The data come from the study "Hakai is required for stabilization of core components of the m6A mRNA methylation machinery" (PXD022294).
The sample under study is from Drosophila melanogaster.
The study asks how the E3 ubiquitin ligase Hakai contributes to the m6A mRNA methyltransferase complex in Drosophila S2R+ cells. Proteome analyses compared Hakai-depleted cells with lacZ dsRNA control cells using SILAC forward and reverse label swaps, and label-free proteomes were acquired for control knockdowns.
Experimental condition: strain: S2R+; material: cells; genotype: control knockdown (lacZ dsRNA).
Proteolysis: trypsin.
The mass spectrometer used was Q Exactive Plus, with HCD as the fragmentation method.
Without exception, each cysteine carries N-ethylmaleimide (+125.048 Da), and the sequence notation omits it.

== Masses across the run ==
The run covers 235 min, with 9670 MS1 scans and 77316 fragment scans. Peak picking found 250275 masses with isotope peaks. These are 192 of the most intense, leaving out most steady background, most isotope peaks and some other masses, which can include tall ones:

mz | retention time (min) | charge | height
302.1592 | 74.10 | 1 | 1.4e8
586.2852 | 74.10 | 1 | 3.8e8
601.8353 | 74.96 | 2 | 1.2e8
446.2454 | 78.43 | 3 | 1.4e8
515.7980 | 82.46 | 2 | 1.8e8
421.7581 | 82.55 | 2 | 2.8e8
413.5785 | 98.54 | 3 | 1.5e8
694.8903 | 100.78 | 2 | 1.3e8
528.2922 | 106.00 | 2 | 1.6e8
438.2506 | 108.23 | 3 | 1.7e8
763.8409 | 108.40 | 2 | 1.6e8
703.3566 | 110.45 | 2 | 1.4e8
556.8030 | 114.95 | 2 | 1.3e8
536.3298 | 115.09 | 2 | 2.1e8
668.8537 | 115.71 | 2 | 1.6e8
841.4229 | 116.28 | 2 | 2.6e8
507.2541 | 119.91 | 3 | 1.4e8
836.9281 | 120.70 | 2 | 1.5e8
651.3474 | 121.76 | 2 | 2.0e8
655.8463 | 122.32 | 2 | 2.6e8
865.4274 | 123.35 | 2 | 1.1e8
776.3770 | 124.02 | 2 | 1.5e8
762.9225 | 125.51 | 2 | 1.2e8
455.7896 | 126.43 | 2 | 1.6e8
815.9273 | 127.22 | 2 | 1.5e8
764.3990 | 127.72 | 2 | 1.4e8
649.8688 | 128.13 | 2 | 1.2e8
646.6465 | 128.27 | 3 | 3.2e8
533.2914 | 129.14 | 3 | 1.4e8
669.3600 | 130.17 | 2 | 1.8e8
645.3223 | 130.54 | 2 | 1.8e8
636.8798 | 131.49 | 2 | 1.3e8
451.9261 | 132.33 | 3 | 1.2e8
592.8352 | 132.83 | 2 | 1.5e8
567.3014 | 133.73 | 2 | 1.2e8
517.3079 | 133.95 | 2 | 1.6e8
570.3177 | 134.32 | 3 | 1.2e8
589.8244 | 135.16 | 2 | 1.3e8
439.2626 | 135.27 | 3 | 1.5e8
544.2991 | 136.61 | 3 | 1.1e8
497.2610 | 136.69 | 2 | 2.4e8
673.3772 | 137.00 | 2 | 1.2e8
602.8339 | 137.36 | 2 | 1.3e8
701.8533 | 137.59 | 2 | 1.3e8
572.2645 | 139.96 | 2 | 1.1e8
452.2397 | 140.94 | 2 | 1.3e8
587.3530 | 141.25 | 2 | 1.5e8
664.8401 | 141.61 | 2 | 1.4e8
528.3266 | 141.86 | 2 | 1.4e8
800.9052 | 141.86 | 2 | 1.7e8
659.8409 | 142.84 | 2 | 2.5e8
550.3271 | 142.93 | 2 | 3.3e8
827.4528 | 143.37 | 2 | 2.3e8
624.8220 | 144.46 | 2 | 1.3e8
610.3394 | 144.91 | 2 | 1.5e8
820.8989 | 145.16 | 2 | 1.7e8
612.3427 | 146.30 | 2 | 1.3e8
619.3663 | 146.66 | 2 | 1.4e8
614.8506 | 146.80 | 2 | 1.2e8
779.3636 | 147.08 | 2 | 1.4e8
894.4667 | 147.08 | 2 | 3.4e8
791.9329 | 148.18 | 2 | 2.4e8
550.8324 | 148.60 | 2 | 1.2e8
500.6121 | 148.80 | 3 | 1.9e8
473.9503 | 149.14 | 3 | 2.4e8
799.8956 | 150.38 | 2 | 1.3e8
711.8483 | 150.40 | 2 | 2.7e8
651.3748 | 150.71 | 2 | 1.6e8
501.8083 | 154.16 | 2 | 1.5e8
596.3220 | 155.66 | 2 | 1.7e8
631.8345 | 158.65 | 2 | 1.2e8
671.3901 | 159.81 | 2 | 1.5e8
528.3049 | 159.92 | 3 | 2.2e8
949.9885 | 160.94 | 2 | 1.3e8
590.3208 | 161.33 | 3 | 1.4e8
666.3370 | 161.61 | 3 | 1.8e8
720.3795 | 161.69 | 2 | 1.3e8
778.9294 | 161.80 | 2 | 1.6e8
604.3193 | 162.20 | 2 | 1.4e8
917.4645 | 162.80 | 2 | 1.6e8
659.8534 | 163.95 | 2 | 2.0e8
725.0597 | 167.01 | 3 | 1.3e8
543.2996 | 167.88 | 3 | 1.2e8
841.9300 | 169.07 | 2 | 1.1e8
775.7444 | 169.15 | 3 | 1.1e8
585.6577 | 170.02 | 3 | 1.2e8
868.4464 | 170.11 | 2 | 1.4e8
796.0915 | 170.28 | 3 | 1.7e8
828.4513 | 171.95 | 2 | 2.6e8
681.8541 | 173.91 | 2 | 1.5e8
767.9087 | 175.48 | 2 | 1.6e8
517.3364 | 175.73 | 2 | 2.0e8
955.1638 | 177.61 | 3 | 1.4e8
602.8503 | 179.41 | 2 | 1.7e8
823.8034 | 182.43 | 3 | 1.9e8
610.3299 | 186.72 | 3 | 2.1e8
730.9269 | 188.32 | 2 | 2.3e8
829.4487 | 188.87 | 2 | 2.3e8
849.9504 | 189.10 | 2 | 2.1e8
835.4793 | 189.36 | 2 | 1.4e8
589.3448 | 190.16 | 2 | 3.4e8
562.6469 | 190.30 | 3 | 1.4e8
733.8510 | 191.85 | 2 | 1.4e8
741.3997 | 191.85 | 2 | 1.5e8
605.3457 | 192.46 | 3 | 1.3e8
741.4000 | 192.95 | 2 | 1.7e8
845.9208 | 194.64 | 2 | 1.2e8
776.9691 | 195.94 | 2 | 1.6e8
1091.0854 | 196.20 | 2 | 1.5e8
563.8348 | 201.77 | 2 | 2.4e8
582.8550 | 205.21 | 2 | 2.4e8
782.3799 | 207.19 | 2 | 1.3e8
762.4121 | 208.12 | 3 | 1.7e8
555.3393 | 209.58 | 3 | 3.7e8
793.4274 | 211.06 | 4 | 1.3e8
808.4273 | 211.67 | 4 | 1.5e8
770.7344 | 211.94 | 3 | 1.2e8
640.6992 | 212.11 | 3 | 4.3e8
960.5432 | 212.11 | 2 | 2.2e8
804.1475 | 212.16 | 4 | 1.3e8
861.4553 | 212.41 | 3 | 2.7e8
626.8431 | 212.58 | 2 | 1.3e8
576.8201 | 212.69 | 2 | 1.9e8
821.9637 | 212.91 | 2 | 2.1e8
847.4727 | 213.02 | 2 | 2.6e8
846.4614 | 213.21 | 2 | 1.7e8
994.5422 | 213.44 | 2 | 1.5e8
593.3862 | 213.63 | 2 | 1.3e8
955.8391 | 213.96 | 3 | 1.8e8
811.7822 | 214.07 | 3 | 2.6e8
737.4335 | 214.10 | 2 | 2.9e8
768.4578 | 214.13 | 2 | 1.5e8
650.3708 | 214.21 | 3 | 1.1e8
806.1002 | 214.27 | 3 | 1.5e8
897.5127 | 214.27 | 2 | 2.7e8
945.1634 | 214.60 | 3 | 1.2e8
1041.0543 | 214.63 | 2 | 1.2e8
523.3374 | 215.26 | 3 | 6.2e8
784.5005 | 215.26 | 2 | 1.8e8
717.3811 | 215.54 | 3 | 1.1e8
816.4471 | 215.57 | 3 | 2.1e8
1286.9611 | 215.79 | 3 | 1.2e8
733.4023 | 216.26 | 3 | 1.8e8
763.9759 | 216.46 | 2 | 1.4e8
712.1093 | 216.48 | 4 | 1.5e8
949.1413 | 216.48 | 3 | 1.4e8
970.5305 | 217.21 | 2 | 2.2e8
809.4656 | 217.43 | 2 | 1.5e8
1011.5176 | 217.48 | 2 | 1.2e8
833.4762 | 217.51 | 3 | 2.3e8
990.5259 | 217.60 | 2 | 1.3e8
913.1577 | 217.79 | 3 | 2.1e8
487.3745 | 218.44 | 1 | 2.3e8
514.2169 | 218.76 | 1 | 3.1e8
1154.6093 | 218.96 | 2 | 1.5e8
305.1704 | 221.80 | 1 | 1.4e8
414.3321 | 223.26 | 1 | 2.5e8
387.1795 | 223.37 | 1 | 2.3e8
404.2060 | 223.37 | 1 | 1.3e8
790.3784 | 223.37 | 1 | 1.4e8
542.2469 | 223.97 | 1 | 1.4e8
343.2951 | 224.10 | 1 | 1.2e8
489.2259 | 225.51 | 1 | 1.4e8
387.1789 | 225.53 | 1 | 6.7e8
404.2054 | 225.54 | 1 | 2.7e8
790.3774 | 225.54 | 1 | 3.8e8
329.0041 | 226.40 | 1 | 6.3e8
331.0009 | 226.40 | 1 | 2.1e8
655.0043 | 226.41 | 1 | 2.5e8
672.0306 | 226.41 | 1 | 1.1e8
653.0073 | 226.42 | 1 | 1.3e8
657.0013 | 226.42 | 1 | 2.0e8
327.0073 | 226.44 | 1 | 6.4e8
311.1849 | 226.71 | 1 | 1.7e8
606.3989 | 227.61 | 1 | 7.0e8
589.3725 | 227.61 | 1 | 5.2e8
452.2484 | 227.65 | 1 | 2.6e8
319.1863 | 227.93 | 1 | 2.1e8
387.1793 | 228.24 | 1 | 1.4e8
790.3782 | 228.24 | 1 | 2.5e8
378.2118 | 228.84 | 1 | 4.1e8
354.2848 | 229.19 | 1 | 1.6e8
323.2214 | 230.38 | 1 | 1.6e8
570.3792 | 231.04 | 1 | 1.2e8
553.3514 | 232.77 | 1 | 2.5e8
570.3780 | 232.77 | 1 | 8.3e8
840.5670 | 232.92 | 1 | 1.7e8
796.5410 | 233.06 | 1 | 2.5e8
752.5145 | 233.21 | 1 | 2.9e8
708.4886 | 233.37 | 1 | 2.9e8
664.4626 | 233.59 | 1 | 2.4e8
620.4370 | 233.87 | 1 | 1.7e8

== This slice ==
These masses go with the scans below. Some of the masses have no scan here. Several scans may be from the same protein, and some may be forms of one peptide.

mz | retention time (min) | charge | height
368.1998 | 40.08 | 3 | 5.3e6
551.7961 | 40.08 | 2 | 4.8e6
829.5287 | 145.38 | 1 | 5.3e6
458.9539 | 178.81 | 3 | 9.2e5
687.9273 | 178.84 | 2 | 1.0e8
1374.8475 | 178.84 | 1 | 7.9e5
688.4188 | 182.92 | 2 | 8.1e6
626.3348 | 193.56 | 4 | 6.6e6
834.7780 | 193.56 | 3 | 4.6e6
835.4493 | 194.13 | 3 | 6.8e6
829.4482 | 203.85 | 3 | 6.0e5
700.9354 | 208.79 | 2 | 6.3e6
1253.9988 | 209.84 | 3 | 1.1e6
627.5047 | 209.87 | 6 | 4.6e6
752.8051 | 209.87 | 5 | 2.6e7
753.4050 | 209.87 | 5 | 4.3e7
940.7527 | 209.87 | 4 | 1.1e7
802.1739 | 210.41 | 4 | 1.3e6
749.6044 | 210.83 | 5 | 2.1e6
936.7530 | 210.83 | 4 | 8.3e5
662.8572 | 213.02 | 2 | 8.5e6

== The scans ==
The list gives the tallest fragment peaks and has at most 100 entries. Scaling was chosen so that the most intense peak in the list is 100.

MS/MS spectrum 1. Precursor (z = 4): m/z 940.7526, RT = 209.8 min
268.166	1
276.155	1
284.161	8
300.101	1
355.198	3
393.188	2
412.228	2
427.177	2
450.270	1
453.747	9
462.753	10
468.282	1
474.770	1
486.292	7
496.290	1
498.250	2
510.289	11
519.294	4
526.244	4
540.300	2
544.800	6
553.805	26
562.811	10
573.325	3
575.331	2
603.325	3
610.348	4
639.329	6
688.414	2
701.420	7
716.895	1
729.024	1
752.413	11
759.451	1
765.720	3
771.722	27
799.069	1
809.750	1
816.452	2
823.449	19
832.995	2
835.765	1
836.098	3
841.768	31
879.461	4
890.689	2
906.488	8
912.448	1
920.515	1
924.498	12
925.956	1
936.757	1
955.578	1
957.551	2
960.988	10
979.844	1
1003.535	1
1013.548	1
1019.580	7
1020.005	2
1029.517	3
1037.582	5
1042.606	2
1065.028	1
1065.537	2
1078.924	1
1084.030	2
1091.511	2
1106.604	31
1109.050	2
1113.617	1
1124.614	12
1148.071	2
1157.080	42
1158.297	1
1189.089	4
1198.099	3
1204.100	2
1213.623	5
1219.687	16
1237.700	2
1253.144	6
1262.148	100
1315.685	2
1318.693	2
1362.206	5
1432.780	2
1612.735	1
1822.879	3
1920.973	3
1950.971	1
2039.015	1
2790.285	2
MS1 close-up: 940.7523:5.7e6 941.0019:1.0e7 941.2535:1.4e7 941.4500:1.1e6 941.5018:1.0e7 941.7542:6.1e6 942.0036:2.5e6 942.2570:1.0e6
Ranking:
- M(ox)AAHVLLATLSIPLPSAHPEFDRFIEADKSPLEK: 0.99
Source protein: Eukaryotic translation initiation factor 3 subunit A (eIF3a, Q9VN25)
Identified fragments:
| m/z | ion |
|---|---|
| 276.155 | y2 |
| 486.292 | y4 |
| 573.325 | y5 |
| 701.420 | y6 |
| 816.452 | y7 |
| 1432.780 | y12 |
| 716.895 | y12^2+ |
| 1920.973 | y16 |
| 960.988 | y16^2+ |
| 1029.517 | y17^2+ |
| 1065.028 | y18^2+ |
| 1157.080 | y20^2+ |
| 771.722 | y20^3+ |
| 1213.623 | y21^2+ |
| 1262.148 | y22^2+ |
| 841.768 | y22^3+ |
| 1318.693 | y23^2+ |
| 879.461 | y23^3+ |
| 1362.206 | y24^2+ |
| 979.844 | y26^3+ |
| 1003.535 | y27^3+ |
| 1078.924 | y29^3+ |
| 427.177 | b4 |
| 526.244 | b5 |
| 639.329 | b6 |
| 752.413 | b7 |
| 823.449 | b8 |
| 412.228 | b8^2+ |
| 924.498 | b9 |
| 462.753 | b9^2+ |
| 1037.582 | b10 |
| 519.294 | b10^2+ |
| 1124.614 | b11 |
| 562.811 | b11^2+ |
| 1237.700 | b12 |
| 920.515 | b18^2+ |
| 468.282 | y4-H2O |
| 1148.071 | y20-H2O^2+ |
| 1253.144 | y22-H2O^2+ |
| 575.331 | b6-CH4SO |
| 688.414 | b7-CH4SO |
| 759.451 | b8-CH4SO |
| 906.488 | b9-H2O |
| 453.747 | b9-H2O^2+ |
| 1019.580 | b10-H2O |
| 510.289 | b10-H2O^2+ |
| 1106.604 | b11-H2O |
| 553.805 | b11-H2O^2+ |
| 1219.687 | b12-H2O |
| 610.348 | b12-H2O^2+ |
| 498.250 | a5 |
| 393.188 | int(PSAH) |
| 603.325 | int(PLPSAH) |
| 1065.537 | y18^2+ isotope |

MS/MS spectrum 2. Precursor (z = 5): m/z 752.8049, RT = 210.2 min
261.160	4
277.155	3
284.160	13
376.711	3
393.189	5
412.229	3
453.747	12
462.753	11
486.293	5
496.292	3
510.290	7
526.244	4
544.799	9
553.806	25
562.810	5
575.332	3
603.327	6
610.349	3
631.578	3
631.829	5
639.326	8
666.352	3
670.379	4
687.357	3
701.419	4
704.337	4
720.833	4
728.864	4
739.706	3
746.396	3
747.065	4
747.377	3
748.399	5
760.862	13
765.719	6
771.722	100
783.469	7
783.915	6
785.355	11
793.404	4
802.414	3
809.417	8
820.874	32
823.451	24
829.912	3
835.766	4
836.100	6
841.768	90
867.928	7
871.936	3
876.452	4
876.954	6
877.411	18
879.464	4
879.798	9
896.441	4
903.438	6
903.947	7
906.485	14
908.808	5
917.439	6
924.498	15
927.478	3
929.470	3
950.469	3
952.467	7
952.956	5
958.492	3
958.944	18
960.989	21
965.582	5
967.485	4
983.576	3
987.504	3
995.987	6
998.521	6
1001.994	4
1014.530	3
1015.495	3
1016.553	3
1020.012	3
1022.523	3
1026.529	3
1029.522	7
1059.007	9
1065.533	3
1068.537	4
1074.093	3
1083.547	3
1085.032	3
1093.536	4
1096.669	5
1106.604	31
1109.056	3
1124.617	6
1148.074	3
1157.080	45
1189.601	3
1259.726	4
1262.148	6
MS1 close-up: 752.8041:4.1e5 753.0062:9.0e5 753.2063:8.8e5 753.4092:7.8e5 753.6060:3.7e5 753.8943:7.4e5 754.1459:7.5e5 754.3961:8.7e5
The same neutral mass as scan 1, in a different charge state and at about the same time. The peaks in common include scan 1's y6, y16^2+, y17^2+, y20^2+, y20^3+, y22^2+, y22^3+ and y23^3+.
Ranking:
- M(ox)AAHVLLATLSIPLPSAHPEFDRFIEADKSPLEK: 0.90
Source protein: Eukaryotic translation initiation factor 3 subunit A (eIF3a, Q9VN25)
Identified fragments:
| m/z | ion |
|---|---|
| 486.293 | y4 |
| 701.419 | y6 |
| 960.989 | y16^2+ |
| 1029.522 | y17^2+ |
| 1157.080 | y20^2+ |
| 771.722 | y20^3+ |
| 809.417 | y21^3+ |
| 1262.148 | y22^2+ |
| 841.768 | y22^3+ |
| 879.464 | y23^3+ |
| 526.244 | b5 |
| 639.326 | b6 |
| 376.711 | b7^2+ |
| 823.451 | b8 |
| 412.229 | b8^2+ |
| 924.498 | b9 |
| 462.753 | b9^2+ |
| 1124.617 | b11 |
| 562.810 | b11^2+ |
| 998.521 | y9-H2O |
| 903.947 | y15-NH3^2+ |
| 952.467 | y16-NH3^2+ |
| 1148.074 | y20-H2O^2+ |
| 575.332 | b6-CH4SO |
| 906.485 | b9-H2O |
| 453.747 | b9-H2O^2+ |
| 510.290 | b10-H2O^2+ |
| 1106.604 | b11-H2O |
| 553.806 | b11-H2O^2+ |
| 610.349 | b12-H2O^2+ |
| 261.160 | int(FI) |
| 393.189 | int(PSAH) |
| 603.327 | int(PLPSAH) |
| 879.798 | y23^3+ isotope |

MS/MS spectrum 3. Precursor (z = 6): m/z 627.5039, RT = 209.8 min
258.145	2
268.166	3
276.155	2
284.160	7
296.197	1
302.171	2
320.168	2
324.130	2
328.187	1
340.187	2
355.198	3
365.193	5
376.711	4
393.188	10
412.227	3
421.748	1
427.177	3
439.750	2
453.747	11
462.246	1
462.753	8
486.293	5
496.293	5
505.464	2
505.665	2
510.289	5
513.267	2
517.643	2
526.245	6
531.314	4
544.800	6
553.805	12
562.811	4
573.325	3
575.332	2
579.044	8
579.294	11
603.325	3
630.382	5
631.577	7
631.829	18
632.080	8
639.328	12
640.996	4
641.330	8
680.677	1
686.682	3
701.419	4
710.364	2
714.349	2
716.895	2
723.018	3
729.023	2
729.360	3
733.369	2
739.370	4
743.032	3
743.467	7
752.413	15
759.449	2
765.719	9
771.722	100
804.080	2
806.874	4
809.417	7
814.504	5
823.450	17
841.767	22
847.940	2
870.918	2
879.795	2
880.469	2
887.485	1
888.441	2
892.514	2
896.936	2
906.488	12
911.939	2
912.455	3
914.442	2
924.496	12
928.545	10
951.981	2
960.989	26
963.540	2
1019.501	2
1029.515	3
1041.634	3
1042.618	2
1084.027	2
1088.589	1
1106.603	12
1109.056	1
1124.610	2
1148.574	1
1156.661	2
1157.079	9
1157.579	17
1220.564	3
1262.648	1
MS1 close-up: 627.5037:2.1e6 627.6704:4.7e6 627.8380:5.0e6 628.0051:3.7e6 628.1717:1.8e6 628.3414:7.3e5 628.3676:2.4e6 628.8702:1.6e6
Same neutral mass as scan 1, at another charge and at about the same time. The peaks in common include that scan's y5, y6, y12^2+, y16^2+, y17^2+, y20^2+, y20^3+ and y22^3+.
Ranking:
- M(ox)AAHVLLATLSIPLPSAHPEFDRFIEADKSPLEK: 0.99
Source protein: Eukaryotic translation initiation factor 3 subunit A (eIF3a, Q9VN25)
Identified fragments:
| m/z | ion |
|---|---|
| 276.155 | y2 |
| 486.293 | y4 |
| 573.325 | y5 |
| 701.419 | y6 |
| 887.485 | y8 |
| 716.895 | y12^2+ |
| 847.940 | y14^2+ |
| 912.455 | y15^2+ |
| 960.989 | y16^2+ |
| 640.996 | y16^3+ |
| 1029.515 | y17^2+ |
| 686.682 | y17^3+ |
| 710.364 | y18^3+ |
| 739.370 | y19^3+ |
| 1157.079 | y20^2+ |
| 771.722 | y20^3+ |
| 809.417 | y21^3+ |
| 841.767 | y22^3+ |
| 427.177 | b4 |
| 526.245 | b5 |
| 639.328 | b6 |
| 320.168 | b6^2+ |
| 752.413 | b7 |
| 376.711 | b7^2+ |
| 823.450 | b8 |
| 412.227 | b8^2+ |
| 924.496 | b9 |
| 462.753 | b9^2+ |
| 1124.610 | b11 |
| 562.811 | b11^2+ |
| 258.145 | y2-H2O |
| 951.981 | y16-H2O^2+ |
| 1148.574 | y20-NH3^2+ |
| 462.246 | b5-CH4SO |
| 575.332 | b6-CH4SO |
| 759.449 | b8-CH4SO |
| 906.488 | b9-H2O |
| 453.747 | b9-H2O^2+ |
| 510.289 | b10-H2O^2+ |
| 1106.603 | b11-H2O |
| 553.805 | b11-H2O^2+ |
| 284.160 | int(TLS-H2O) |
| 302.171 | int(TLS) |
| 340.187 | int(PLE) |
| 393.188 | int(PSAH) |
| 603.325 | int(PLPSAH) |
| 641.330 | y16^3+ isotope |
| 1157.579 | y20^2+ isotope |
Looks chimeric with: VDINALVAEIAK (2+, m/z 628.37): b3 328.187, b5 513.267, y5 531.314, y6 630.382, y7 743.467, y8 814.504, y9 928.545, y10 1041.634, y11 1156.661

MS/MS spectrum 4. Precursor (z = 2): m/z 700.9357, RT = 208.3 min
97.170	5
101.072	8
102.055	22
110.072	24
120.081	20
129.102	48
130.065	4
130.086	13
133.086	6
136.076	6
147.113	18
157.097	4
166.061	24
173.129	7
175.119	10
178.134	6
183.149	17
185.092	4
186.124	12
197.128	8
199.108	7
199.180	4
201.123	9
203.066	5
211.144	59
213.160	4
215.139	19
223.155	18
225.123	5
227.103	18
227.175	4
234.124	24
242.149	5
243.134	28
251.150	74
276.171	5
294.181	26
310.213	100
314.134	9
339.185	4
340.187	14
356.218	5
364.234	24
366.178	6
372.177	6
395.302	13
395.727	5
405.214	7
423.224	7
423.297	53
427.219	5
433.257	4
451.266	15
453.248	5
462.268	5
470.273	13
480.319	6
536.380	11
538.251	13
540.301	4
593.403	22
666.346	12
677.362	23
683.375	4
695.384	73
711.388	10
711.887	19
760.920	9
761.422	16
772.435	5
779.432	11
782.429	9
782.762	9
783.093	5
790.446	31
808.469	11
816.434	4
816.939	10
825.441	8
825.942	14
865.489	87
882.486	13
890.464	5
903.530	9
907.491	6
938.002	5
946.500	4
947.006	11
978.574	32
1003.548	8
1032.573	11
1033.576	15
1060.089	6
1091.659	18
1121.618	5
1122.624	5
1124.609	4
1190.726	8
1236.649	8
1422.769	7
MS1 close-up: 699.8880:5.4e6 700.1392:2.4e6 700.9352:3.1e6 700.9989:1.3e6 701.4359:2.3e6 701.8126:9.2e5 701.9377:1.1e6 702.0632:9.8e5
Ranking:
- (+26)-LAVLLGLPQPPTR: 0.90
Source protein: Eukaryotic translation initiation factor 3 subunit A (eIF3a, Q9VN25)
Identified fragments:
| m/z | ion |
|---|---|
| 175.119 | y1 |
| 276.171 | y2 |
| 470.273 | y4 |
| 695.384 | y6 |
| 808.469 | y7 |
| 865.489 | y8 |
| 978.574 | y9 |
| 1091.659 | y10 |
| 1190.726 | y11 |
| 211.144 | b2 |
| 310.213 | b3 |
| 423.297 | b4 |
| 536.380 | b5 |
| 593.403 | b6 |
| 453.248 | y4-NH3 |
| 183.149 | a2 |
| 395.302 | a4 |
| 101.072 | imm(Q) |

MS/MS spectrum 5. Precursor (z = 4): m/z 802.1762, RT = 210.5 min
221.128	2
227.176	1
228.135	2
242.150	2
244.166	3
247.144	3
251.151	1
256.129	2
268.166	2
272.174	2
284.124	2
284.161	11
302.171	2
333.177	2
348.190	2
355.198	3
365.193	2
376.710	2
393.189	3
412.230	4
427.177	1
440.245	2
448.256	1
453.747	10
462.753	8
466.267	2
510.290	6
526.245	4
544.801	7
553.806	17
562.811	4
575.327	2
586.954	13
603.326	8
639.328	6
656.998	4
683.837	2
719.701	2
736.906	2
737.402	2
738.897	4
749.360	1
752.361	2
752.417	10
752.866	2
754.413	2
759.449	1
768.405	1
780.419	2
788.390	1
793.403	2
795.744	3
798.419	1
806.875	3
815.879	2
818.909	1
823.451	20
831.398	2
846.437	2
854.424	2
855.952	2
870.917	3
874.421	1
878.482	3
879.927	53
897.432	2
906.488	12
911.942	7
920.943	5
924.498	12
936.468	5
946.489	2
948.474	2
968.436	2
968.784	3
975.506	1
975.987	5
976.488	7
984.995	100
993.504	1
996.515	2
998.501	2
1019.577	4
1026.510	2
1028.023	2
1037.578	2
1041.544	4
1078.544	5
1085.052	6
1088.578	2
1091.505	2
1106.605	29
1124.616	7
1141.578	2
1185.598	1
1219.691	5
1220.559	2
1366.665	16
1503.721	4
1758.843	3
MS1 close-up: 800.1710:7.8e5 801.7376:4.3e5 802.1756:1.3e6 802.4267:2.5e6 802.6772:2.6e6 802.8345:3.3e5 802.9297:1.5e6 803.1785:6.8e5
Relative to scan 3, the neutral mass is about 554.30 Da lighter. Shared peaks include scan 3's b7, b7^2+, b8, b8^2+, b9, b9^2+, b11 and b11^2+. Moved by the same mass, divided by the ion's charge: scan 3's y8 to 333.177 (y3 here), y16^2+ to 683.837 (y11^2+ here), y17^2+ to 752.361 (y12^2+ here), y20^2+ to 879.927 (y15^2+ here), y20^3+ to 586.954 (y15^3+ here).
Ranking:
- M(ox)AAHVLLATLSIPLPSAHPEFDRFIEADK: 0.99
Source protein: Eukaryotic translation initiation factor 3 subunit A (eIF3a, Q9VN25)
Identified fragments:
| m/z | ion |
|---|---|
| 333.177 | y3 |
| 878.482 | y7 |
| 993.504 | y8 |
| 1366.665 | y11 |
| 683.837 | y11^2+ |
| 1503.721 | y12 |
| 752.361 | y12^2+ |
| 831.398 | y14^2+ |
| 1758.843 | y15 |
| 879.927 | y15^2+ |
| 586.954 | y15^3+ |
| 936.468 | y16^2+ |
| 984.995 | y17^2+ |
| 656.998 | y17^3+ |
| 1041.544 | y18^2+ |
| 1085.052 | y19^2+ |
| 427.177 | b4 |
| 526.245 | b5 |
| 639.328 | b6 |
| 752.417 | b7 |
| 376.710 | b7^2+ |
| 823.451 | b8 |
| 412.230 | b8^2+ |
| 924.498 | b9 |
| 462.753 | b9^2+ |
| 1037.578 | b10 |
| 1124.616 | b11 |
| 562.811 | b11^2+ |
| 870.917 | y15-H2O^2+ |
| 975.987 | y17-H2O^2+ |
| 575.327 | b6-CH4SO |
| 759.449 | b8-CH4SO |
| 906.488 | b9-H2O |
| 453.747 | b9-H2O^2+ |
| 1019.577 | b10-H2O |
| 510.290 | b10-H2O^2+ |
| 1106.605 | b11-H2O |
| 553.806 | b11-H2O^2+ |
| 1219.691 | b12-H2O |
| 227.176 | int(LL) |
| 256.129 | int(PSA) |
| 284.161 | int(TLS-H2O) |
| 302.171 | int(TLS) |
| 393.189 | int(PSAH) |
| 466.267 | int(PLPSA) |
| 603.326 | int(PLPSAH) |
| 752.866 | y12^2+ isotope |
| 976.488 | y17-H2O^2+ isotope |

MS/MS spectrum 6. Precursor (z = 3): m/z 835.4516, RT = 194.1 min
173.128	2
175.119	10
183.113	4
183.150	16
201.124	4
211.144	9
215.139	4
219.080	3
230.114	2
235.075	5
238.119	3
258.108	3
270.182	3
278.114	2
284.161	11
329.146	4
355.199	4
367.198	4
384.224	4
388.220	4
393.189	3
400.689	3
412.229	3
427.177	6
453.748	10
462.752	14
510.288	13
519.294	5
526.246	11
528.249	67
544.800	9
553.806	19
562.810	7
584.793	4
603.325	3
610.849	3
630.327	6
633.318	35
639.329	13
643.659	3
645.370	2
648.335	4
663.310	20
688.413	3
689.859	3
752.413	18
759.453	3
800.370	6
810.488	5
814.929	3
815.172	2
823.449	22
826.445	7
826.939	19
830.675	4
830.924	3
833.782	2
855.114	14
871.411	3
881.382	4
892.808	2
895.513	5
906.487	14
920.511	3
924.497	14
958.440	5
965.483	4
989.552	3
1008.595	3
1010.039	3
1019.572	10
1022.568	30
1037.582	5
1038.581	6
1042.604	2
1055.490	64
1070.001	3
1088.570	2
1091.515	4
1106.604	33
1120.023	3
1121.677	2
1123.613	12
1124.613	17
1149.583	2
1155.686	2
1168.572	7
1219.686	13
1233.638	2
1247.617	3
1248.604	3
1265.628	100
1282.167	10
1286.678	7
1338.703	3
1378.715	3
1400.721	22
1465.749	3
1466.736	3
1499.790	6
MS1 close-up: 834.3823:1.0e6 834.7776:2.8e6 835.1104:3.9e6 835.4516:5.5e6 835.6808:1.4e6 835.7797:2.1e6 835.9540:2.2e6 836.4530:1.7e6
Ranking:
- M(ox)AAHVLLATLSIPLPSAHPEFDR selected as M+2: 0.90
Source protein: Eukaryotic translation initiation factor 3 subunit A (eIF3a, Q9VN25)
Identified fragments:
| m/z | ion |
|---|---|
| 175.119 | y1 |
| 663.310 | y5 |
| 800.370 | y6 |
| 400.689 | y6^2+ |
| 871.411 | y7 |
| 958.440 | y8 |
| 1055.490 | y9 |
| 528.249 | y9^2+ |
| 1168.572 | y10 |
| 584.793 | y10^2+ |
| 1265.628 | y11 |
| 633.318 | y11^2+ |
| 1378.715 | y12 |
| 689.859 | y12^2+ |
| 1465.749 | y13 |
| 1038.581 | y19^2+ |
| 219.080 | b2 |
| 427.177 | b4 |
| 526.246 | b5 |
| 639.329 | b6 |
| 752.413 | b7 |
| 823.449 | b8 |
| 412.229 | b8^2+ |
| 924.497 | b9 |
| 462.752 | b9^2+ |
| 1037.582 | b10 |
| 519.294 | b10^2+ |
| 1124.613 | b11 |
| 562.810 | b11^2+ |
| 920.511 | b18^2+ |
| 1247.617 | y11-H2O |
| 1248.604 | y11-NH3 |
| 688.413 | b7-CH4SO |
| 759.453 | b8-CH4SO |
| 906.487 | b9-H2O |
| 453.748 | b9-H2O^2+ |
| 1019.572 | b10-H2O |
| 510.288 | b10-H2O^2+ |
| 1106.604 | b11-H2O |
| 553.806 | b11-H2O^2+ |
| 1219.686 | b12-H2O |
| 173.128 | int(LS-CO) |
| 183.113 | int(LS-H2O) |
| 183.150 | int(IP-CO) |
| 201.124 | int(LS) |
| 211.144 | int(IP) |
| 215.139 | int(TL) |
| 393.189 | int(PSAH) |
| 603.325 | int(PLPSAH) |

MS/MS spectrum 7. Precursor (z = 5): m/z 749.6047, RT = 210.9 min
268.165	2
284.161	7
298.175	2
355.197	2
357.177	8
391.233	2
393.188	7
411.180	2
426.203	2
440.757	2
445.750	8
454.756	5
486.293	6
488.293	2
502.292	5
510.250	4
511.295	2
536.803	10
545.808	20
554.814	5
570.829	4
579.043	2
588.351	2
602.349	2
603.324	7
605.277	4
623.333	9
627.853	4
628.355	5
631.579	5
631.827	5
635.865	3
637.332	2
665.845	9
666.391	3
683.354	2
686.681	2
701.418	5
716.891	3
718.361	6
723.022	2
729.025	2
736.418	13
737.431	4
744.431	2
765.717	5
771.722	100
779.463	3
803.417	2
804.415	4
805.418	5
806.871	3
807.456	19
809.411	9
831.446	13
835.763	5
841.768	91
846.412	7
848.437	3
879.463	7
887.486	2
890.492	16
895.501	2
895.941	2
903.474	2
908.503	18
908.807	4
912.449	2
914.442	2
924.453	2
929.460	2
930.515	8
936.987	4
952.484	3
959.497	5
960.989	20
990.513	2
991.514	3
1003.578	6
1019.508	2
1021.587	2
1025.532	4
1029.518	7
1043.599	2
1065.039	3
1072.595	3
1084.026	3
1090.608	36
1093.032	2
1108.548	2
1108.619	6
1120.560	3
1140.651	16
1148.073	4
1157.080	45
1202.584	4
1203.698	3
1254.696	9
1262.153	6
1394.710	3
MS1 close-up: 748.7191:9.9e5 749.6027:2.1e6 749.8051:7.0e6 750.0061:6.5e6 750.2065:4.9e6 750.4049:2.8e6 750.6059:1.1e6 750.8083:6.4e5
Compared with scan 3, this peptide measures about 15.99 Da lighter. Shared peaks include scan 3's y12^2+, y16^2+, y17^2+, y17^3+, y20^2+, y20^3+, y21^3+ and y22^3+. Shifted by that mass: that scan's b4 to 411.180, b5 to 510.250, b6 to 623.333, b7 to 736.418, b8 to 807.456.
Ranking:
- MAAHVLLATLSIPLPSAHPEFDRFIEADKSPLEK: 0.99
Source protein: Eukaryotic translation initiation factor 3 subunit A (eIF3a, Q9VN25)
Identified fragments:
| m/z | ion |
|---|---|
| 486.293 | y4 |
| 701.418 | y6 |
| 887.486 | y8 |
| 716.891 | y12^2+ |
| 960.989 | y16^2+ |
| 1029.518 | y17^2+ |
| 686.681 | y17^3+ |
| 1065.039 | y18^2+ |
| 1108.548 | y19^2+ |
| 1157.080 | y20^2+ |
| 771.722 | y20^3+ |
| 809.411 | y21^3+ |
| 1262.153 | y22^2+ |
| 841.768 | y22^3+ |
| 879.463 | y23^3+ |
| 411.180 | b4 |
| 510.250 | b5 |
| 623.333 | b6 |
| 736.418 | b7 |
| 807.456 | b8 |
| 908.503 | b9 |
| 454.756 | b9^2+ |
| 1021.587 | b10 |
| 511.295 | b10^2+ |
| 1108.619 | b11 |
| 554.814 | b11^2+ |
| 952.484 | y16-NH3^2+ |
| 1148.073 | y20-H2O^2+ |
| 890.492 | b9-H2O |
| 445.750 | b9-H2O^2+ |
| 1003.578 | b10-H2O |
| 502.292 | b10-H2O^2+ |
| 1090.608 | b11-H2O |
| 545.808 | b11-H2O^2+ |
| 1203.698 | b12-H2O |
| 602.349 | b12-H2O^2+ |
| 779.463 | a8 |
| 298.175 | int(SIP) |
| 393.188 | int(PSAH) |
| 603.324 | int(PLPSAH) |
Looks chimeric with: VYYLLYYFPTR (2+, m/z 749.39): b3 426.203, y5 683.354, y6 846.412, y7 959.497

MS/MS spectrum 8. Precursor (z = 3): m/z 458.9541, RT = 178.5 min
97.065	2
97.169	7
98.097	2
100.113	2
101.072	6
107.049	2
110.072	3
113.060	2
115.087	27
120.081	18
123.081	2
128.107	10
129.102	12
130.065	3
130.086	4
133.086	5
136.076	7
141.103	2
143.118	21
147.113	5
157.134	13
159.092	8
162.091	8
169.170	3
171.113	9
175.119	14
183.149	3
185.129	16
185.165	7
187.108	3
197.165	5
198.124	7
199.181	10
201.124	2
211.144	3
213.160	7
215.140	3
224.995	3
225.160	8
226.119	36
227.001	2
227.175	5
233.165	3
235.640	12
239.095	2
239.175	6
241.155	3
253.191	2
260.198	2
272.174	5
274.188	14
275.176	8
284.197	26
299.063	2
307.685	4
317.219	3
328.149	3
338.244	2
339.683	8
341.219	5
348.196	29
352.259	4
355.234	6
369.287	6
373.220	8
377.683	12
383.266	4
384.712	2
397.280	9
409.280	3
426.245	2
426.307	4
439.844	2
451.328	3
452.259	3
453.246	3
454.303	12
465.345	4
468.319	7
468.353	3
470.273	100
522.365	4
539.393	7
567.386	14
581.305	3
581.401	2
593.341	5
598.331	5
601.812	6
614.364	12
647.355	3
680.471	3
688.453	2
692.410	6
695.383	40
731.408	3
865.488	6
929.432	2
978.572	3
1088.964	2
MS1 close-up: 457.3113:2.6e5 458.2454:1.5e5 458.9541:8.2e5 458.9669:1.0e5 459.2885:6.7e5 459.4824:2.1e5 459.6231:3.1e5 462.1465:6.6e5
Against scan 4, this peptide measures about 26.02 Da lighter. Recurring here: scan 4's y1, y4, y6, y8 and y9. Moved by the same mass: scan 4's b2 to 185.129, b3 to 284.197, b4 to 397.280, b6 to 567.386.
Ranking:
- LAVLLGLPQPPTR: 0.99
Source protein: Eukaryotic translation initiation factor 3 subunit A (eIF3a, Q9VN25)
Identified fragments:
| m/z | ion |
|---|---|
| 175.119 | y1 |
| 373.220 | y3 |
| 470.273 | y4 |
| 235.640 | y4^2+ |
| 598.331 | y5 |
| 695.383 | y6 |
| 348.196 | y6^2+ |
| 865.488 | y8 |
| 978.572 | y9 |
| 185.129 | b2 |
| 284.197 | b3 |
| 397.280 | b4 |
| 567.386 | b6 |
| 680.471 | b7 |
| 452.259 | y4-H2O |
| 453.246 | y4-NH3 |
| 581.305 | y5-NH3 |
| 339.683 | y6-NH3^2+ |
| 157.134 | a2 |
| 369.287 | a4 |
| 539.393 | a6 |
| 143.118 | int(AV-CO) |
| 171.113 | int(AV) |
| 183.149 | int(LP-CO) |
| 185.165 | int(VL-CO) |
| 198.124 | int(PQ-CO) |
| 199.181 | int(LL-CO) |
| 211.144 | int(LP) |
| 213.160 | int(VL) |
| 226.119 | int(PQ) |
| 227.175 | int(LL) |
| 383.266 | int(VLLG) |
| 101.072 | imm(Q) |

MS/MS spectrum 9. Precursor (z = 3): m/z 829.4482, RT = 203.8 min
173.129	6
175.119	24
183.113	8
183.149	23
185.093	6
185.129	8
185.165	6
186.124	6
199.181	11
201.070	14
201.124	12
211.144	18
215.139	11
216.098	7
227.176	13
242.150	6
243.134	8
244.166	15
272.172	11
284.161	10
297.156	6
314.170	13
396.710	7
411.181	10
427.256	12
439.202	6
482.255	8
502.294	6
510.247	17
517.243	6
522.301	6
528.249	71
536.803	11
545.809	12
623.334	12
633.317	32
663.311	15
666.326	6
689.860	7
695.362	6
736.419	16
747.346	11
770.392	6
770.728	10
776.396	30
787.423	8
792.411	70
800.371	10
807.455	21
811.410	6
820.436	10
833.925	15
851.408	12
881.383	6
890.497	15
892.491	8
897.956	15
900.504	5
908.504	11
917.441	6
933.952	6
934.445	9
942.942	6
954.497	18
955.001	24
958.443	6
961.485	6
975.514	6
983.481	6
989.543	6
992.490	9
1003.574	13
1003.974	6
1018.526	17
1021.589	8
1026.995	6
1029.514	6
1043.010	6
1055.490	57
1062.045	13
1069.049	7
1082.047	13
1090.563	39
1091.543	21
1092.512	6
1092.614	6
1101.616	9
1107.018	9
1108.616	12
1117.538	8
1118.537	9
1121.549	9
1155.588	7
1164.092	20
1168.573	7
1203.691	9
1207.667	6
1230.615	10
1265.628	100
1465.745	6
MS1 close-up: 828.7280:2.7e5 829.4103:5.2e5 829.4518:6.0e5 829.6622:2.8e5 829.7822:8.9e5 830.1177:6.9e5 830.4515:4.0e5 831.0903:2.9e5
Against scan 7, the neutral mass is about 1257.66 Da lighter. The peaks in common include scan 7's b4, b5, b6, b7, b8, b9, b10 and b11. Shifted by that mass, divided by the ion's charge: that scan's y20^2+ to 528.249 (y9^2+ here), y22^2+ to 633.317 (y11^2+ here).
Ranking:
- MAAHVLLATLSIPLPSAHPEFDR: 0.99
Source protein: Eukaryotic translation initiation factor 3 subunit A (eIF3a, Q9VN25)
Identified fragments:
| m/z | ion |
|---|---|
| 175.119 | y1 |
| 663.311 | y5 |
| 800.371 | y6 |
| 958.443 | y8 |
| 1055.490 | y9 |
| 528.249 | y9^2+ |
| 1168.573 | y10 |
| 1265.628 | y11 |
| 633.317 | y11^2+ |
| 689.860 | y12^2+ |
| 1465.745 | y13 |
| 411.181 | b4 |
| 510.247 | b5 |
| 623.334 | b6 |
| 736.419 | b7 |
| 807.455 | b8 |
| 908.504 | b9 |
| 1021.589 | b10 |
| 1108.616 | b11 |
| 890.497 | b9-H2O |
| 1003.574 | b10-H2O |
| 502.294 | b10-H2O^2+ |
| 545.809 | b11-H2O^2+ |
| 1203.691 | b12-H2O |
| 482.255 | a5 |

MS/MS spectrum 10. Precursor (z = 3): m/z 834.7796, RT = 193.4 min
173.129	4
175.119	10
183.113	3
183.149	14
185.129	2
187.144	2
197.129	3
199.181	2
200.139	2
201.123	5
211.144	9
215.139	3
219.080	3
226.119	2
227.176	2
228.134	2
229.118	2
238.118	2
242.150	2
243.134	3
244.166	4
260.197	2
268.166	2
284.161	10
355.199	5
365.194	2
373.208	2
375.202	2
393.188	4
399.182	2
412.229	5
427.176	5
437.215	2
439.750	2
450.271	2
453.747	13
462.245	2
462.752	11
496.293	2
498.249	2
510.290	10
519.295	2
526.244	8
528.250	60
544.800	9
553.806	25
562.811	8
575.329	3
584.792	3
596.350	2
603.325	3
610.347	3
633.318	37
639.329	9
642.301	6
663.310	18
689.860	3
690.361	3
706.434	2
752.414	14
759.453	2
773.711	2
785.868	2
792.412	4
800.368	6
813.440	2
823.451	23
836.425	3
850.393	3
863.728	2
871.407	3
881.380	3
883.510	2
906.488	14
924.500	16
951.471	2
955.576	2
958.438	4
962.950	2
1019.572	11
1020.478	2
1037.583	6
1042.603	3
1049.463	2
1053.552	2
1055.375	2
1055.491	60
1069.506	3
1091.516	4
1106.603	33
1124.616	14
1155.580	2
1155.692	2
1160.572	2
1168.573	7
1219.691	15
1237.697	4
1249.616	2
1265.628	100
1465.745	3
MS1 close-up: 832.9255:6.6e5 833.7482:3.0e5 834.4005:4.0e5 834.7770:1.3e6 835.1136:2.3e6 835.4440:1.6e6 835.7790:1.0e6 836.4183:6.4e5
Compared with scan 9, this peptide measures about 15.99 Da heavier. The peaks in common include scan 9's y8, y9, y9^2+, y10, y11, y11^2+, y12^2+ and y13. Shifted by that mass: that scan's b4 to 427.176, b5 to 526.244, b6 to 639.329, b7 to 752.414, b8 to 823.451.
Ranking:
- M(ox)AAHVLLATLSIPLPSAHPEFDR: 0.99
Source protein: Eukaryotic translation initiation factor 3 subunit A (eIF3a, Q9VN25)
Identified fragments:
| m/z | ion |
|---|---|
| 175.119 | y1 |
| 437.215 | y3 |
| 663.310 | y5 |
| 800.368 | y6 |
| 871.407 | y7 |
| 958.438 | y8 |
| 1055.491 | y9 |
| 528.250 | y9^2+ |
| 1168.573 | y10 |
| 584.792 | y10^2+ |
| 1265.628 | y11 |
| 633.318 | y11^2+ |
| 689.860 | y12^2+ |
| 1465.745 | y13 |
| 219.080 | b2 |
| 427.176 | b4 |
| 526.244 | b5 |
| 639.329 | b6 |
| 752.414 | b7 |
| 823.451 | b8 |
| 412.229 | b8^2+ |
| 924.500 | b9 |
| 462.752 | b9^2+ |
| 1037.583 | b10 |
| 519.295 | b10^2+ |
| 1124.616 | b11 |
| 562.811 | b11^2+ |
| 1237.697 | b12 |
| 226.119 | b3-CH4SO |
| 462.245 | b5-CH4SO |
| 575.329 | b6-CH4SO |
| 759.453 | b8-CH4SO |
| 906.488 | b9-H2O |
| 453.747 | b9-H2O^2+ |
| 1019.572 | b10-H2O |
| 510.290 | b10-H2O^2+ |
| 1106.603 | b11-H2O |
| 553.806 | b11-H2O^2+ |
| 1219.691 | b12-H2O |
| 610.347 | b12-H2O^2+ |
| 399.182 | a4 |
| 498.249 | a5 |
| 813.440 | precursor-CH4SO^3+ |
| 173.129 | int(LS-CO) |
| 183.113 | int(LS-H2O) |
| 183.149 | int(IP-CO) |
| 185.129 | int(LA) |
| 187.144 | int(TL-CO) |
| 197.129 | int(TL-H2O) |
| 199.181 | int(LL-CO) |
| 201.123 | int(LS) |
| 211.144 | int(IP) |
| 215.139 | int(TL) |
| 227.176 | int(LL) |
| 373.208 | int(ATLS) |
| 393.188 | int(PSAH) |
| 603.325 | int(PLPSAH) |
| 690.361 | y12^2+ isotope |

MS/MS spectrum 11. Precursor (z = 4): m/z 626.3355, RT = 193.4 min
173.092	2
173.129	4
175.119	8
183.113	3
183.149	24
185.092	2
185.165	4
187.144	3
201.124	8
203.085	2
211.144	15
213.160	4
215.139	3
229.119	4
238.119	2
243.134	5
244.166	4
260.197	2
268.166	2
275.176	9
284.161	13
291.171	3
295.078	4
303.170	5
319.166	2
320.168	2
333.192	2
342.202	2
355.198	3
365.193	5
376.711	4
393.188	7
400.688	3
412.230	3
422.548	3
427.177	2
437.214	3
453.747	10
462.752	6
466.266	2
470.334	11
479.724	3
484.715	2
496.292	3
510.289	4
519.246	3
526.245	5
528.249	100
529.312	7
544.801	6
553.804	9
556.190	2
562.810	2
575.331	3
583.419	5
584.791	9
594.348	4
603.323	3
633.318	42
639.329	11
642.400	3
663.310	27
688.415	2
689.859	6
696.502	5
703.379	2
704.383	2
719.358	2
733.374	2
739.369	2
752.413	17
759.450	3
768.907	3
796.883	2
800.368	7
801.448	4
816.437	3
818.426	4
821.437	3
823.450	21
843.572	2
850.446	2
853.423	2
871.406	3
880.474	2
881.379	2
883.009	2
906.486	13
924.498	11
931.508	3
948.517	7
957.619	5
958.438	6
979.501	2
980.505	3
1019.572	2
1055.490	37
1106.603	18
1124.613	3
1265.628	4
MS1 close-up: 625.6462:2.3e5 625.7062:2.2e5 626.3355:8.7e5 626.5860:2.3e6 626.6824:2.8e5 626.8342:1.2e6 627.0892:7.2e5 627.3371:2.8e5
The same neutral mass as scan 10, in a different charge state and at about the same time. Recurring here: that scan's y7, y8, y9, y9^2+, y10^2+, y11, y11^2+ and y12^2+.
Ranking:
- M(ox)AAHVLLATLSIPLPSAHPEFDR: 0.99
Source protein: Eukaryotic translation initiation factor 3 subunit A (eIF3a, Q9VN25)
Identified fragments:
| m/z | ion |
|---|---|
| 175.119 | y1 |
| 437.214 | y3 |
| 663.310 | y5 |
| 800.368 | y6 |
| 400.688 | y6^2+ |
| 871.406 | y7 |
| 958.438 | y8 |
| 479.724 | y8^2+ |
| 1055.490 | y9 |
| 528.249 | y9^2+ |
| 584.791 | y10^2+ |
| 1265.628 | y11 |
| 633.318 | y11^2+ |
| 422.548 | y11^3+ |
| 689.859 | y12^2+ |
| 733.374 | y13^2+ |
| 427.177 | b4 |
| 526.245 | b5 |
| 639.329 | b6 |
| 320.168 | b6^2+ |
| 752.413 | b7 |
| 376.711 | b7^2+ |
| 823.450 | b8 |
| 412.230 | b8^2+ |
| 924.498 | b9 |
| 462.752 | b9^2+ |
| 1124.613 | b11 |
| 562.810 | b11^2+ |
| 519.246 | y9-H2O^2+ |
| 575.331 | b6-CH4SO |
| 688.415 | b7-CH4SO |
| 759.450 | b8-CH4SO |
| 906.486 | b9-H2O |
| 453.747 | b9-H2O^2+ |
| 1019.572 | b10-H2O |
| 510.289 | b10-H2O^2+ |
| 1106.603 | b11-H2O |
| 553.804 | b11-H2O^2+ |
| 173.092 | int(AT) |
| 173.129 | int(LS-CO) |
| 183.113 | int(LS-H2O) |
| 183.149 | int(IP-CO) |
| 185.092 | int(PS) |
| 185.165 | int(VL-CO) |
| 187.144 | int(TL-CO) |
| 201.124 | int(LS) |
| 211.144 | int(IP) |
| 213.160 | int(VL) |
| 215.139 | int(TL) |
| 393.188 | int(PSAH) |
| 466.266 | int(PLPSA) |
| 603.323 | int(PLPSAH) |

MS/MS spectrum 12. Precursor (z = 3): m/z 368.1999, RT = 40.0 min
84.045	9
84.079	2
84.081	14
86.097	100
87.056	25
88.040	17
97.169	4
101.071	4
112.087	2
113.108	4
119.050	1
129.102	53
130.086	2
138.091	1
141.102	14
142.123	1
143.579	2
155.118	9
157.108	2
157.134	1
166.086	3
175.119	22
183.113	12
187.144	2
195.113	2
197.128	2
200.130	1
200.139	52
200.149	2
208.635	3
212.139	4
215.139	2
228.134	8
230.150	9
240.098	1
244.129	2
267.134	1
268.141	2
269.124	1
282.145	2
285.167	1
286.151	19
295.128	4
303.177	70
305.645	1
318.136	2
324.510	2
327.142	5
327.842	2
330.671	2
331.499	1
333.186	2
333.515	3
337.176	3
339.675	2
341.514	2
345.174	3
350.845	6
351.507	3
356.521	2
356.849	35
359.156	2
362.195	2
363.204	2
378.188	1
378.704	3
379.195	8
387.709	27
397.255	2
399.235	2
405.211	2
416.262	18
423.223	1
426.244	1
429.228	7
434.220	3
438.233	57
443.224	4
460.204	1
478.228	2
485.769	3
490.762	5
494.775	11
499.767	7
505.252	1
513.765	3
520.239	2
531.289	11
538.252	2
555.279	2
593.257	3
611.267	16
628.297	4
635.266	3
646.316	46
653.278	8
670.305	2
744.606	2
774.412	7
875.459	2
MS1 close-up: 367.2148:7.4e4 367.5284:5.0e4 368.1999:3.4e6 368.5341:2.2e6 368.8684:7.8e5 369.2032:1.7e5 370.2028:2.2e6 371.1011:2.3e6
Ranking:
- NLTKDDLQR: 0.99
Source protein: Eukaryotic translation initiation factor 3 subunit A (eIF3a, Q9VN25)
Identified fragments:
| m/z | ion |
|---|---|
| 175.119 | y1 |
| 303.177 | y2 |
| 416.262 | y3 |
| 208.635 | y3^2+ |
| 531.289 | y4 |
| 646.316 | y5 |
| 774.412 | y6 |
| 387.709 | y6^2+ |
| 875.459 | y7 |
| 438.233 | y7^2+ |
| 494.775 | y8^2+ |
| 228.134 | b2 |
| 157.108 | y1-H2O |
| 285.167 | y2-H2O |
| 286.151 | y2-NH3 |
| 143.579 | y2-NH3^2+ |
| 399.235 | y3-NH3 |
| 378.704 | y6-H2O^2+ |
| 379.195 | y6-NH3^2+ |
| 429.228 | y7-H2O^2+ |
| 485.769 | y8-H2O^2+ |
| 555.279 | b5-NH3 |
| 670.305 | b6-NH3 |
| 87.056 | a1 |
| 200.139 | a2 |
| 362.195 | precursor-H2O^3+ |
| 187.144 | int(LT-CO) |
| 197.128 | int(LT-H2O) |
| 212.139 | int(TK-H2O) |
| 215.139 | int(LT) |
| 230.150 | int(TK) |
| 244.129 | int(KD) |
| 345.174 | int(TKD) |
| 359.156 | int(KDD) |
| 460.204 | int(TKDD) |
| 84.045 | imm(Q-NH3) |
| 84.081 | imm(K-NH3) |
| 86.097 | imm(L/I) |
| 88.040 | imm(D) |
| 101.071 | imm(Q) |
| 112.087 | imm(R-NH3) |

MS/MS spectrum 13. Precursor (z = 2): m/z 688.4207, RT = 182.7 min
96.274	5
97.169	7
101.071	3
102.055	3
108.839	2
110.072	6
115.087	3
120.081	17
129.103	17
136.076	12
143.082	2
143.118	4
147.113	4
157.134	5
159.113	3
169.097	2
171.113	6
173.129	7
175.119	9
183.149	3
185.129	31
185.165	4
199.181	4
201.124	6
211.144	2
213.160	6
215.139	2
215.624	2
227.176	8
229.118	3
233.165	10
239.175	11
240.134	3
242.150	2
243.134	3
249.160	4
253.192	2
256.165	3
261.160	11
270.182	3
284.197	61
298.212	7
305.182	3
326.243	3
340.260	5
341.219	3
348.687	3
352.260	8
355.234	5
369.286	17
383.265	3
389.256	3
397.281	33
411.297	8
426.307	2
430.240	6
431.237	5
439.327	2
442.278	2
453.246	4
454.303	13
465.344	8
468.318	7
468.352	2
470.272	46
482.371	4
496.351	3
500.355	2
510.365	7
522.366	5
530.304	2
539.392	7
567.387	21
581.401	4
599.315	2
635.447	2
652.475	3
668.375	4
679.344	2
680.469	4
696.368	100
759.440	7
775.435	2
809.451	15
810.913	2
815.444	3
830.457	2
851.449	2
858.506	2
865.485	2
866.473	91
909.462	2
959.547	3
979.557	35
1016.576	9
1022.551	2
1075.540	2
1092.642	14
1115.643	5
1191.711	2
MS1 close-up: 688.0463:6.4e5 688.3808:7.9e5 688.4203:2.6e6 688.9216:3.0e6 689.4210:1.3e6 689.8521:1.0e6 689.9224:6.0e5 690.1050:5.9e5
Compared with scan 8, this peptide measures about 0.99 Da heavier. Shared peaks include scan 8's b2, b3, b4, b6, b7, y1 and y4. Shifted by that mass, divided by the ion's charge: scan 8's y5 to 599.315, y6 to 696.368, y6^2+ to 348.687, y8 to 866.473, y9 to 979.557.
Ranking:
- LAVLLGLPQ(deam)PPTR: 0.99
Source protein: Eukaryotic translation initiation factor 3 subunit A (eIF3a, Q9VN25)
Identified fragments:
| m/z | ion |
|---|---|
| 175.119 | y1 |
| 470.272 | y4 |
| 599.315 | y5 |
| 696.368 | y6 |
| 348.687 | y6^2+ |
| 809.451 | y7 |
| 866.473 | y8 |
| 979.557 | y9 |
| 1092.642 | y10 |
| 1191.711 | y11 |
| 185.129 | b2 |
| 284.197 | b3 |
| 397.281 | b4 |
| 510.365 | b5 |
| 567.387 | b6 |
| 680.469 | b7 |
| 453.246 | y4-NH3 |
| 679.344 | y6-NH3 |
| 157.134 | a2 |
| 369.286 | a4 |
| 482.371 | a5 |
| 539.392 | a6 |
| 652.475 | a7 |
| 143.118 | int(AV-CO) |
| 171.113 | int(AV) |
| 183.149 | int(LP-CO) |
| 185.165 | int(VL-CO) |
| 199.181 | int(LL-CO) |
| 211.144 | int(LP) |
| 213.160 | int(VL) |
| 227.176 | int(LL) |
| 326.243 | int(VLL) |
| 383.265 | int(VLLG) |

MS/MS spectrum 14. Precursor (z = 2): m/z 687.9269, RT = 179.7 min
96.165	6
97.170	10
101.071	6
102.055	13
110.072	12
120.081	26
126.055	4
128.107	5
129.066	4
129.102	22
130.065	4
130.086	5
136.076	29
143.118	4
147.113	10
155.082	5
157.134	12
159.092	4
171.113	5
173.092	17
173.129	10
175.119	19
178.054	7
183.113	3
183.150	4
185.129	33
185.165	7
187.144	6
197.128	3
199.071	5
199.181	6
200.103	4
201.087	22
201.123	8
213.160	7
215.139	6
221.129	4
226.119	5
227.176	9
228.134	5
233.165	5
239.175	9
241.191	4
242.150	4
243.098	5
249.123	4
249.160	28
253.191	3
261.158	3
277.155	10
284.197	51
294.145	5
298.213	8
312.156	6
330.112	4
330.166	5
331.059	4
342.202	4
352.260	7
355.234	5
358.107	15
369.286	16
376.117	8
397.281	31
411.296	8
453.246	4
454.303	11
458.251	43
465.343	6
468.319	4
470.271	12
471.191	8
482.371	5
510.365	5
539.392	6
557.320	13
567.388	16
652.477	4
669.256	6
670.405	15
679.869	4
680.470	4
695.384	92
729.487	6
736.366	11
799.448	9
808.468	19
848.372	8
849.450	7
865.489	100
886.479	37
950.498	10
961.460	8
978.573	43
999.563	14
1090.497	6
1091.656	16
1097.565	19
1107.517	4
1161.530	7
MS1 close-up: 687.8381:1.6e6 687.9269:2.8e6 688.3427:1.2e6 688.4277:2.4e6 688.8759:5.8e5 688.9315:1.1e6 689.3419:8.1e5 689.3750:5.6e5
The same neutral mass as scan 8, in a different charge state. The peaks in common include that scan's b4, b6, b7, y1, y4, y6, y8 and y9.
Ranking:
- LAVLLGLPQPPTR: 0.99
Source protein: Eukaryotic translation initiation factor 3 subunit A (eIF3a, Q9VN25)
Identified fragments:
| m/z | ion |
|---|---|
| 175.119 | y1 |
| 470.271 | y4 |
| 695.384 | y6 |
| 808.468 | y7 |
| 865.489 | y8 |
| 978.573 | y9 |
| 1091.656 | y10 |
| 185.129 | b2 |
| 284.197 | b3 |
| 397.281 | b4 |
| 510.365 | b5 |
| 567.388 | b6 |
| 680.470 | b7 |
| 453.246 | y4-NH3 |
| 157.134 | a2 |
| 369.286 | a4 |
| 482.371 | a5 |
| 539.392 | a6 |
| 652.477 | a7 |
| 101.071 | imm(Q) |

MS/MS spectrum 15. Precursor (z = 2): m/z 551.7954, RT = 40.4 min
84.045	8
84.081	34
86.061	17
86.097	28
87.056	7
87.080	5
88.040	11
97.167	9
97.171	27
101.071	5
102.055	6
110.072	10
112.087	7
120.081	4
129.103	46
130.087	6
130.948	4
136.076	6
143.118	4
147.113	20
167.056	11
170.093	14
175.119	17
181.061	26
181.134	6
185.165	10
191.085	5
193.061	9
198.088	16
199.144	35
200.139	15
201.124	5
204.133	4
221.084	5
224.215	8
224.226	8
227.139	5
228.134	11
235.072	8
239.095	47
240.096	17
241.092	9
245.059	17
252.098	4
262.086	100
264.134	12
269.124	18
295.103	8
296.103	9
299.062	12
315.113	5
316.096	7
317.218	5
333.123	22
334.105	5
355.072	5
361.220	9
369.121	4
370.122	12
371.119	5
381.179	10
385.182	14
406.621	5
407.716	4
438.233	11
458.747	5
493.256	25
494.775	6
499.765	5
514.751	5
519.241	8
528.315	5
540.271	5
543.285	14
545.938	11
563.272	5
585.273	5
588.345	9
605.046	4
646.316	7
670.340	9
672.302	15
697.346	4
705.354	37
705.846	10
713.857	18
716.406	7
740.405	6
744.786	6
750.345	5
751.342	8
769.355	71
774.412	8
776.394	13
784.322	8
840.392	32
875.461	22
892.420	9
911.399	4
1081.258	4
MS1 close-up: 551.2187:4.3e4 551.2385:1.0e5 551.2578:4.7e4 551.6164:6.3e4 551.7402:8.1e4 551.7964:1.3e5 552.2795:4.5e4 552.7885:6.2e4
Same neutral mass as scan 12, at another charge and at about the same time. Shared peaks include that scan's b2, y1, y5, y6, y7, y7^2+ and y8^2+.
Ranking:
- NLTKDDLQR: 0.90
Source protein: Eukaryotic translation initiation factor 3 subunit A (eIF3a, Q9VN25)
Identified fragments:
| m/z | ion |
|---|---|
| 175.119 | y1 |
| 646.316 | y5 |
| 774.412 | y6 |
| 875.461 | y7 |
| 438.233 | y7^2+ |
| 494.775 | y8^2+ |
| 228.134 | b2 |
| 87.056 | a1 |
| 200.139 | a2 |
| 543.285 | precursor-NH3^2+ |
| 84.045 | imm(Q-NH3) |
| 84.081 | imm(K-NH3) |
| 86.097 | imm(L/I) |
| 88.040 | imm(D) |
| 101.071 | imm(Q) |
| 112.087 | imm(R-NH3) |
Looks chimeric with: NM(ox)APSGFSM(ox)K (2+, m/z 551.24): y1 147.113, b2 262.086, b3 333.123, y3 381.179, y5 585.273, y6 672.302, y7 769.355, y8 840.392

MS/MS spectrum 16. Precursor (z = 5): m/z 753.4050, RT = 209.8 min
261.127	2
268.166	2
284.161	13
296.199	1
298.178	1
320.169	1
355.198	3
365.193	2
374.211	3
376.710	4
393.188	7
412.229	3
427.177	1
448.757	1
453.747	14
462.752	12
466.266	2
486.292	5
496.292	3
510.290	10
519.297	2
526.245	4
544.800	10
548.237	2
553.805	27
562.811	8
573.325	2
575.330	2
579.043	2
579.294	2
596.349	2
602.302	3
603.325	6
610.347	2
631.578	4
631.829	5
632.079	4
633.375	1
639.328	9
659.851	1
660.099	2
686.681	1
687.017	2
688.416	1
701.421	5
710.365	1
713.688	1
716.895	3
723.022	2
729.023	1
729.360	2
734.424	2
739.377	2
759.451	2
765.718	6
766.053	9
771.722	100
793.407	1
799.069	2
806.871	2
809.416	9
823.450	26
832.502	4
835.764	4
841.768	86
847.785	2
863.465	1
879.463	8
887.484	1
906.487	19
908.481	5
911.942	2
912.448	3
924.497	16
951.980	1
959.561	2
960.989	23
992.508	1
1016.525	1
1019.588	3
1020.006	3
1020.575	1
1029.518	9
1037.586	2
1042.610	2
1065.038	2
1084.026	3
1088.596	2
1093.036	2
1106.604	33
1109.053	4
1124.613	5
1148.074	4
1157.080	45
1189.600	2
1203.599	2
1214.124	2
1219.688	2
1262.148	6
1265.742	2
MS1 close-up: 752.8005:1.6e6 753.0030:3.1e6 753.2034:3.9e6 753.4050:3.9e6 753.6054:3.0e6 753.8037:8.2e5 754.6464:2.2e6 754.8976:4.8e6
Ranking:
- M(ox)AAHVLLATLSIPLPSAHPEFDRFIEADKSPLEK selected as M+3: 0.95
Source protein: Eukaryotic translation initiation factor 3 subunit A (eIF3a, Q9VN25)
Identified fragments:
| m/z | ion |
|---|---|
| 486.292 | y4 |
| 573.325 | y5 |
| 701.421 | y6 |
| 887.484 | y8 |
| 1016.525 | y9 |
| 716.895 | y12^2+ |
| 960.989 | y16^2+ |
| 1029.518 | y17^2+ |
| 686.681 | y17^3+ |
| 1065.038 | y18^2+ |
| 710.365 | y18^3+ |
| 739.377 | y19^3+ |
| 1157.080 | y20^2+ |
| 771.722 | y20^3+ |
| 809.416 | y21^3+ |
| 1262.148 | y22^2+ |
| 841.768 | y22^3+ |
| 879.463 | y23^3+ |
| 908.481 | y24^3+ |
| 427.177 | b4 |
| 526.245 | b5 |
| 639.328 | b6 |
| 320.169 | b6^2+ |
| 376.710 | b7^2+ |
| 823.450 | b8 |
| 412.229 | b8^2+ |
| 924.497 | b9 |
| 462.752 | b9^2+ |
| 1037.586 | b10 |
| 519.297 | b10^2+ |
| 1124.613 | b11 |
| 562.811 | b11^2+ |
| 951.980 | y16-H2O^2+ |
| 1148.074 | y20-H2O^2+ |
| 575.330 | b6-CH4SO |
| 688.416 | b7-CH4SO |
| 759.451 | b8-CH4SO |
| 906.487 | b9-H2O |
| 453.747 | b9-H2O^2+ |
| 510.290 | b10-H2O^2+ |
| 1106.604 | b11-H2O |
| 553.805 | b11-H2O^2+ |
| 1219.688 | b12-H2O |
| 610.347 | b12-H2O^2+ |
| 298.178 | int(SIP) |
| 393.188 | int(PSAH) |
| 466.266 | int(PLPSA) |
| 603.325 | int(PLPSAH) |
| 687.017 | y17^3+ isotope |

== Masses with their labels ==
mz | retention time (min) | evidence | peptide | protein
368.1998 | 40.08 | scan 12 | NLTKDDLQR | eIF3a
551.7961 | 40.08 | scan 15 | NLTKDDLQR | eIF3a
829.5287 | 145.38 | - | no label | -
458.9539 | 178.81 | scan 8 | LAVLLGLPQPPTR | eIF3a
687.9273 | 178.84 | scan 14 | LAVLLGLPQPPTR | eIF3a
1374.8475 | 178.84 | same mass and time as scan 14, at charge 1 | LAVLLGLPQPPTR | eIF3a
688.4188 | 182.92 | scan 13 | LAVLLGLPQ(deam)PPTR | eIF3a
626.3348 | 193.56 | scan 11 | M(ox)AAHVLLATLSIPLPSAHPEFDR | eIF3a
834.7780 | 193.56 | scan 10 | M(ox)AAHVLLATLSIPLPSAHPEFDR | eIF3a
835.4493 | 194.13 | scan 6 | M(ox)AAHVLLATLSIPLPSAHPEFDR selected as M+2 | eIF3a
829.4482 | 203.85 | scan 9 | MAAHVLLATLSIPLPSAHPEFDR | eIF3a
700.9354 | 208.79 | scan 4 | (+26)-LAVLLGLPQPPTR | eIF3a
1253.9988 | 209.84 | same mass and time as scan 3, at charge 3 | M(ox)AAHVLLATLSIPLPSAHPEFDRFIEADKSPLEK | eIF3a
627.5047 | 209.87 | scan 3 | M(ox)AAHVLLATLSIPLPSAHPEFDRFIEADKSPLEK | eIF3a
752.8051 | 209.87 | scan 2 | M(ox)AAHVLLATLSIPLPSAHPEFDRFIEADKSPLEK | eIF3a
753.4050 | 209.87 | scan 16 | M(ox)AAHVLLATLSIPLPSAHPEFDRFIEADKSPLEK selected as M+3 | eIF3a
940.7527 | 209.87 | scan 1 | M(ox)AAHVLLATLSIPLPSAHPEFDRFIEADKSPLEK | eIF3a
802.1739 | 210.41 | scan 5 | M(ox)AAHVLLATLSIPLPSAHPEFDRFIEADK | eIF3a
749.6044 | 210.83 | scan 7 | MAAHVLLATLSIPLPSAHPEFDRFIEADKSPLEK | eIF3a
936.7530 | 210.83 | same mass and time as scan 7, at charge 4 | MAAHVLLATLSIPLPSAHPEFDRFIEADKSPLEK | eIF3a
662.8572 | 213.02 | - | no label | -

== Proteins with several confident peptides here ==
- Scans 1, 2, 3, 4, 5, 6, 7, 8, 9, 10, 11, 12, 13, 14, 15 and 16: 5 peptides of Eukaryotic translation initiation factor 3 subunit A (eIF3a, Q9VN25). These scans cover residues 313-355 and 359-371 of its 1140 residues.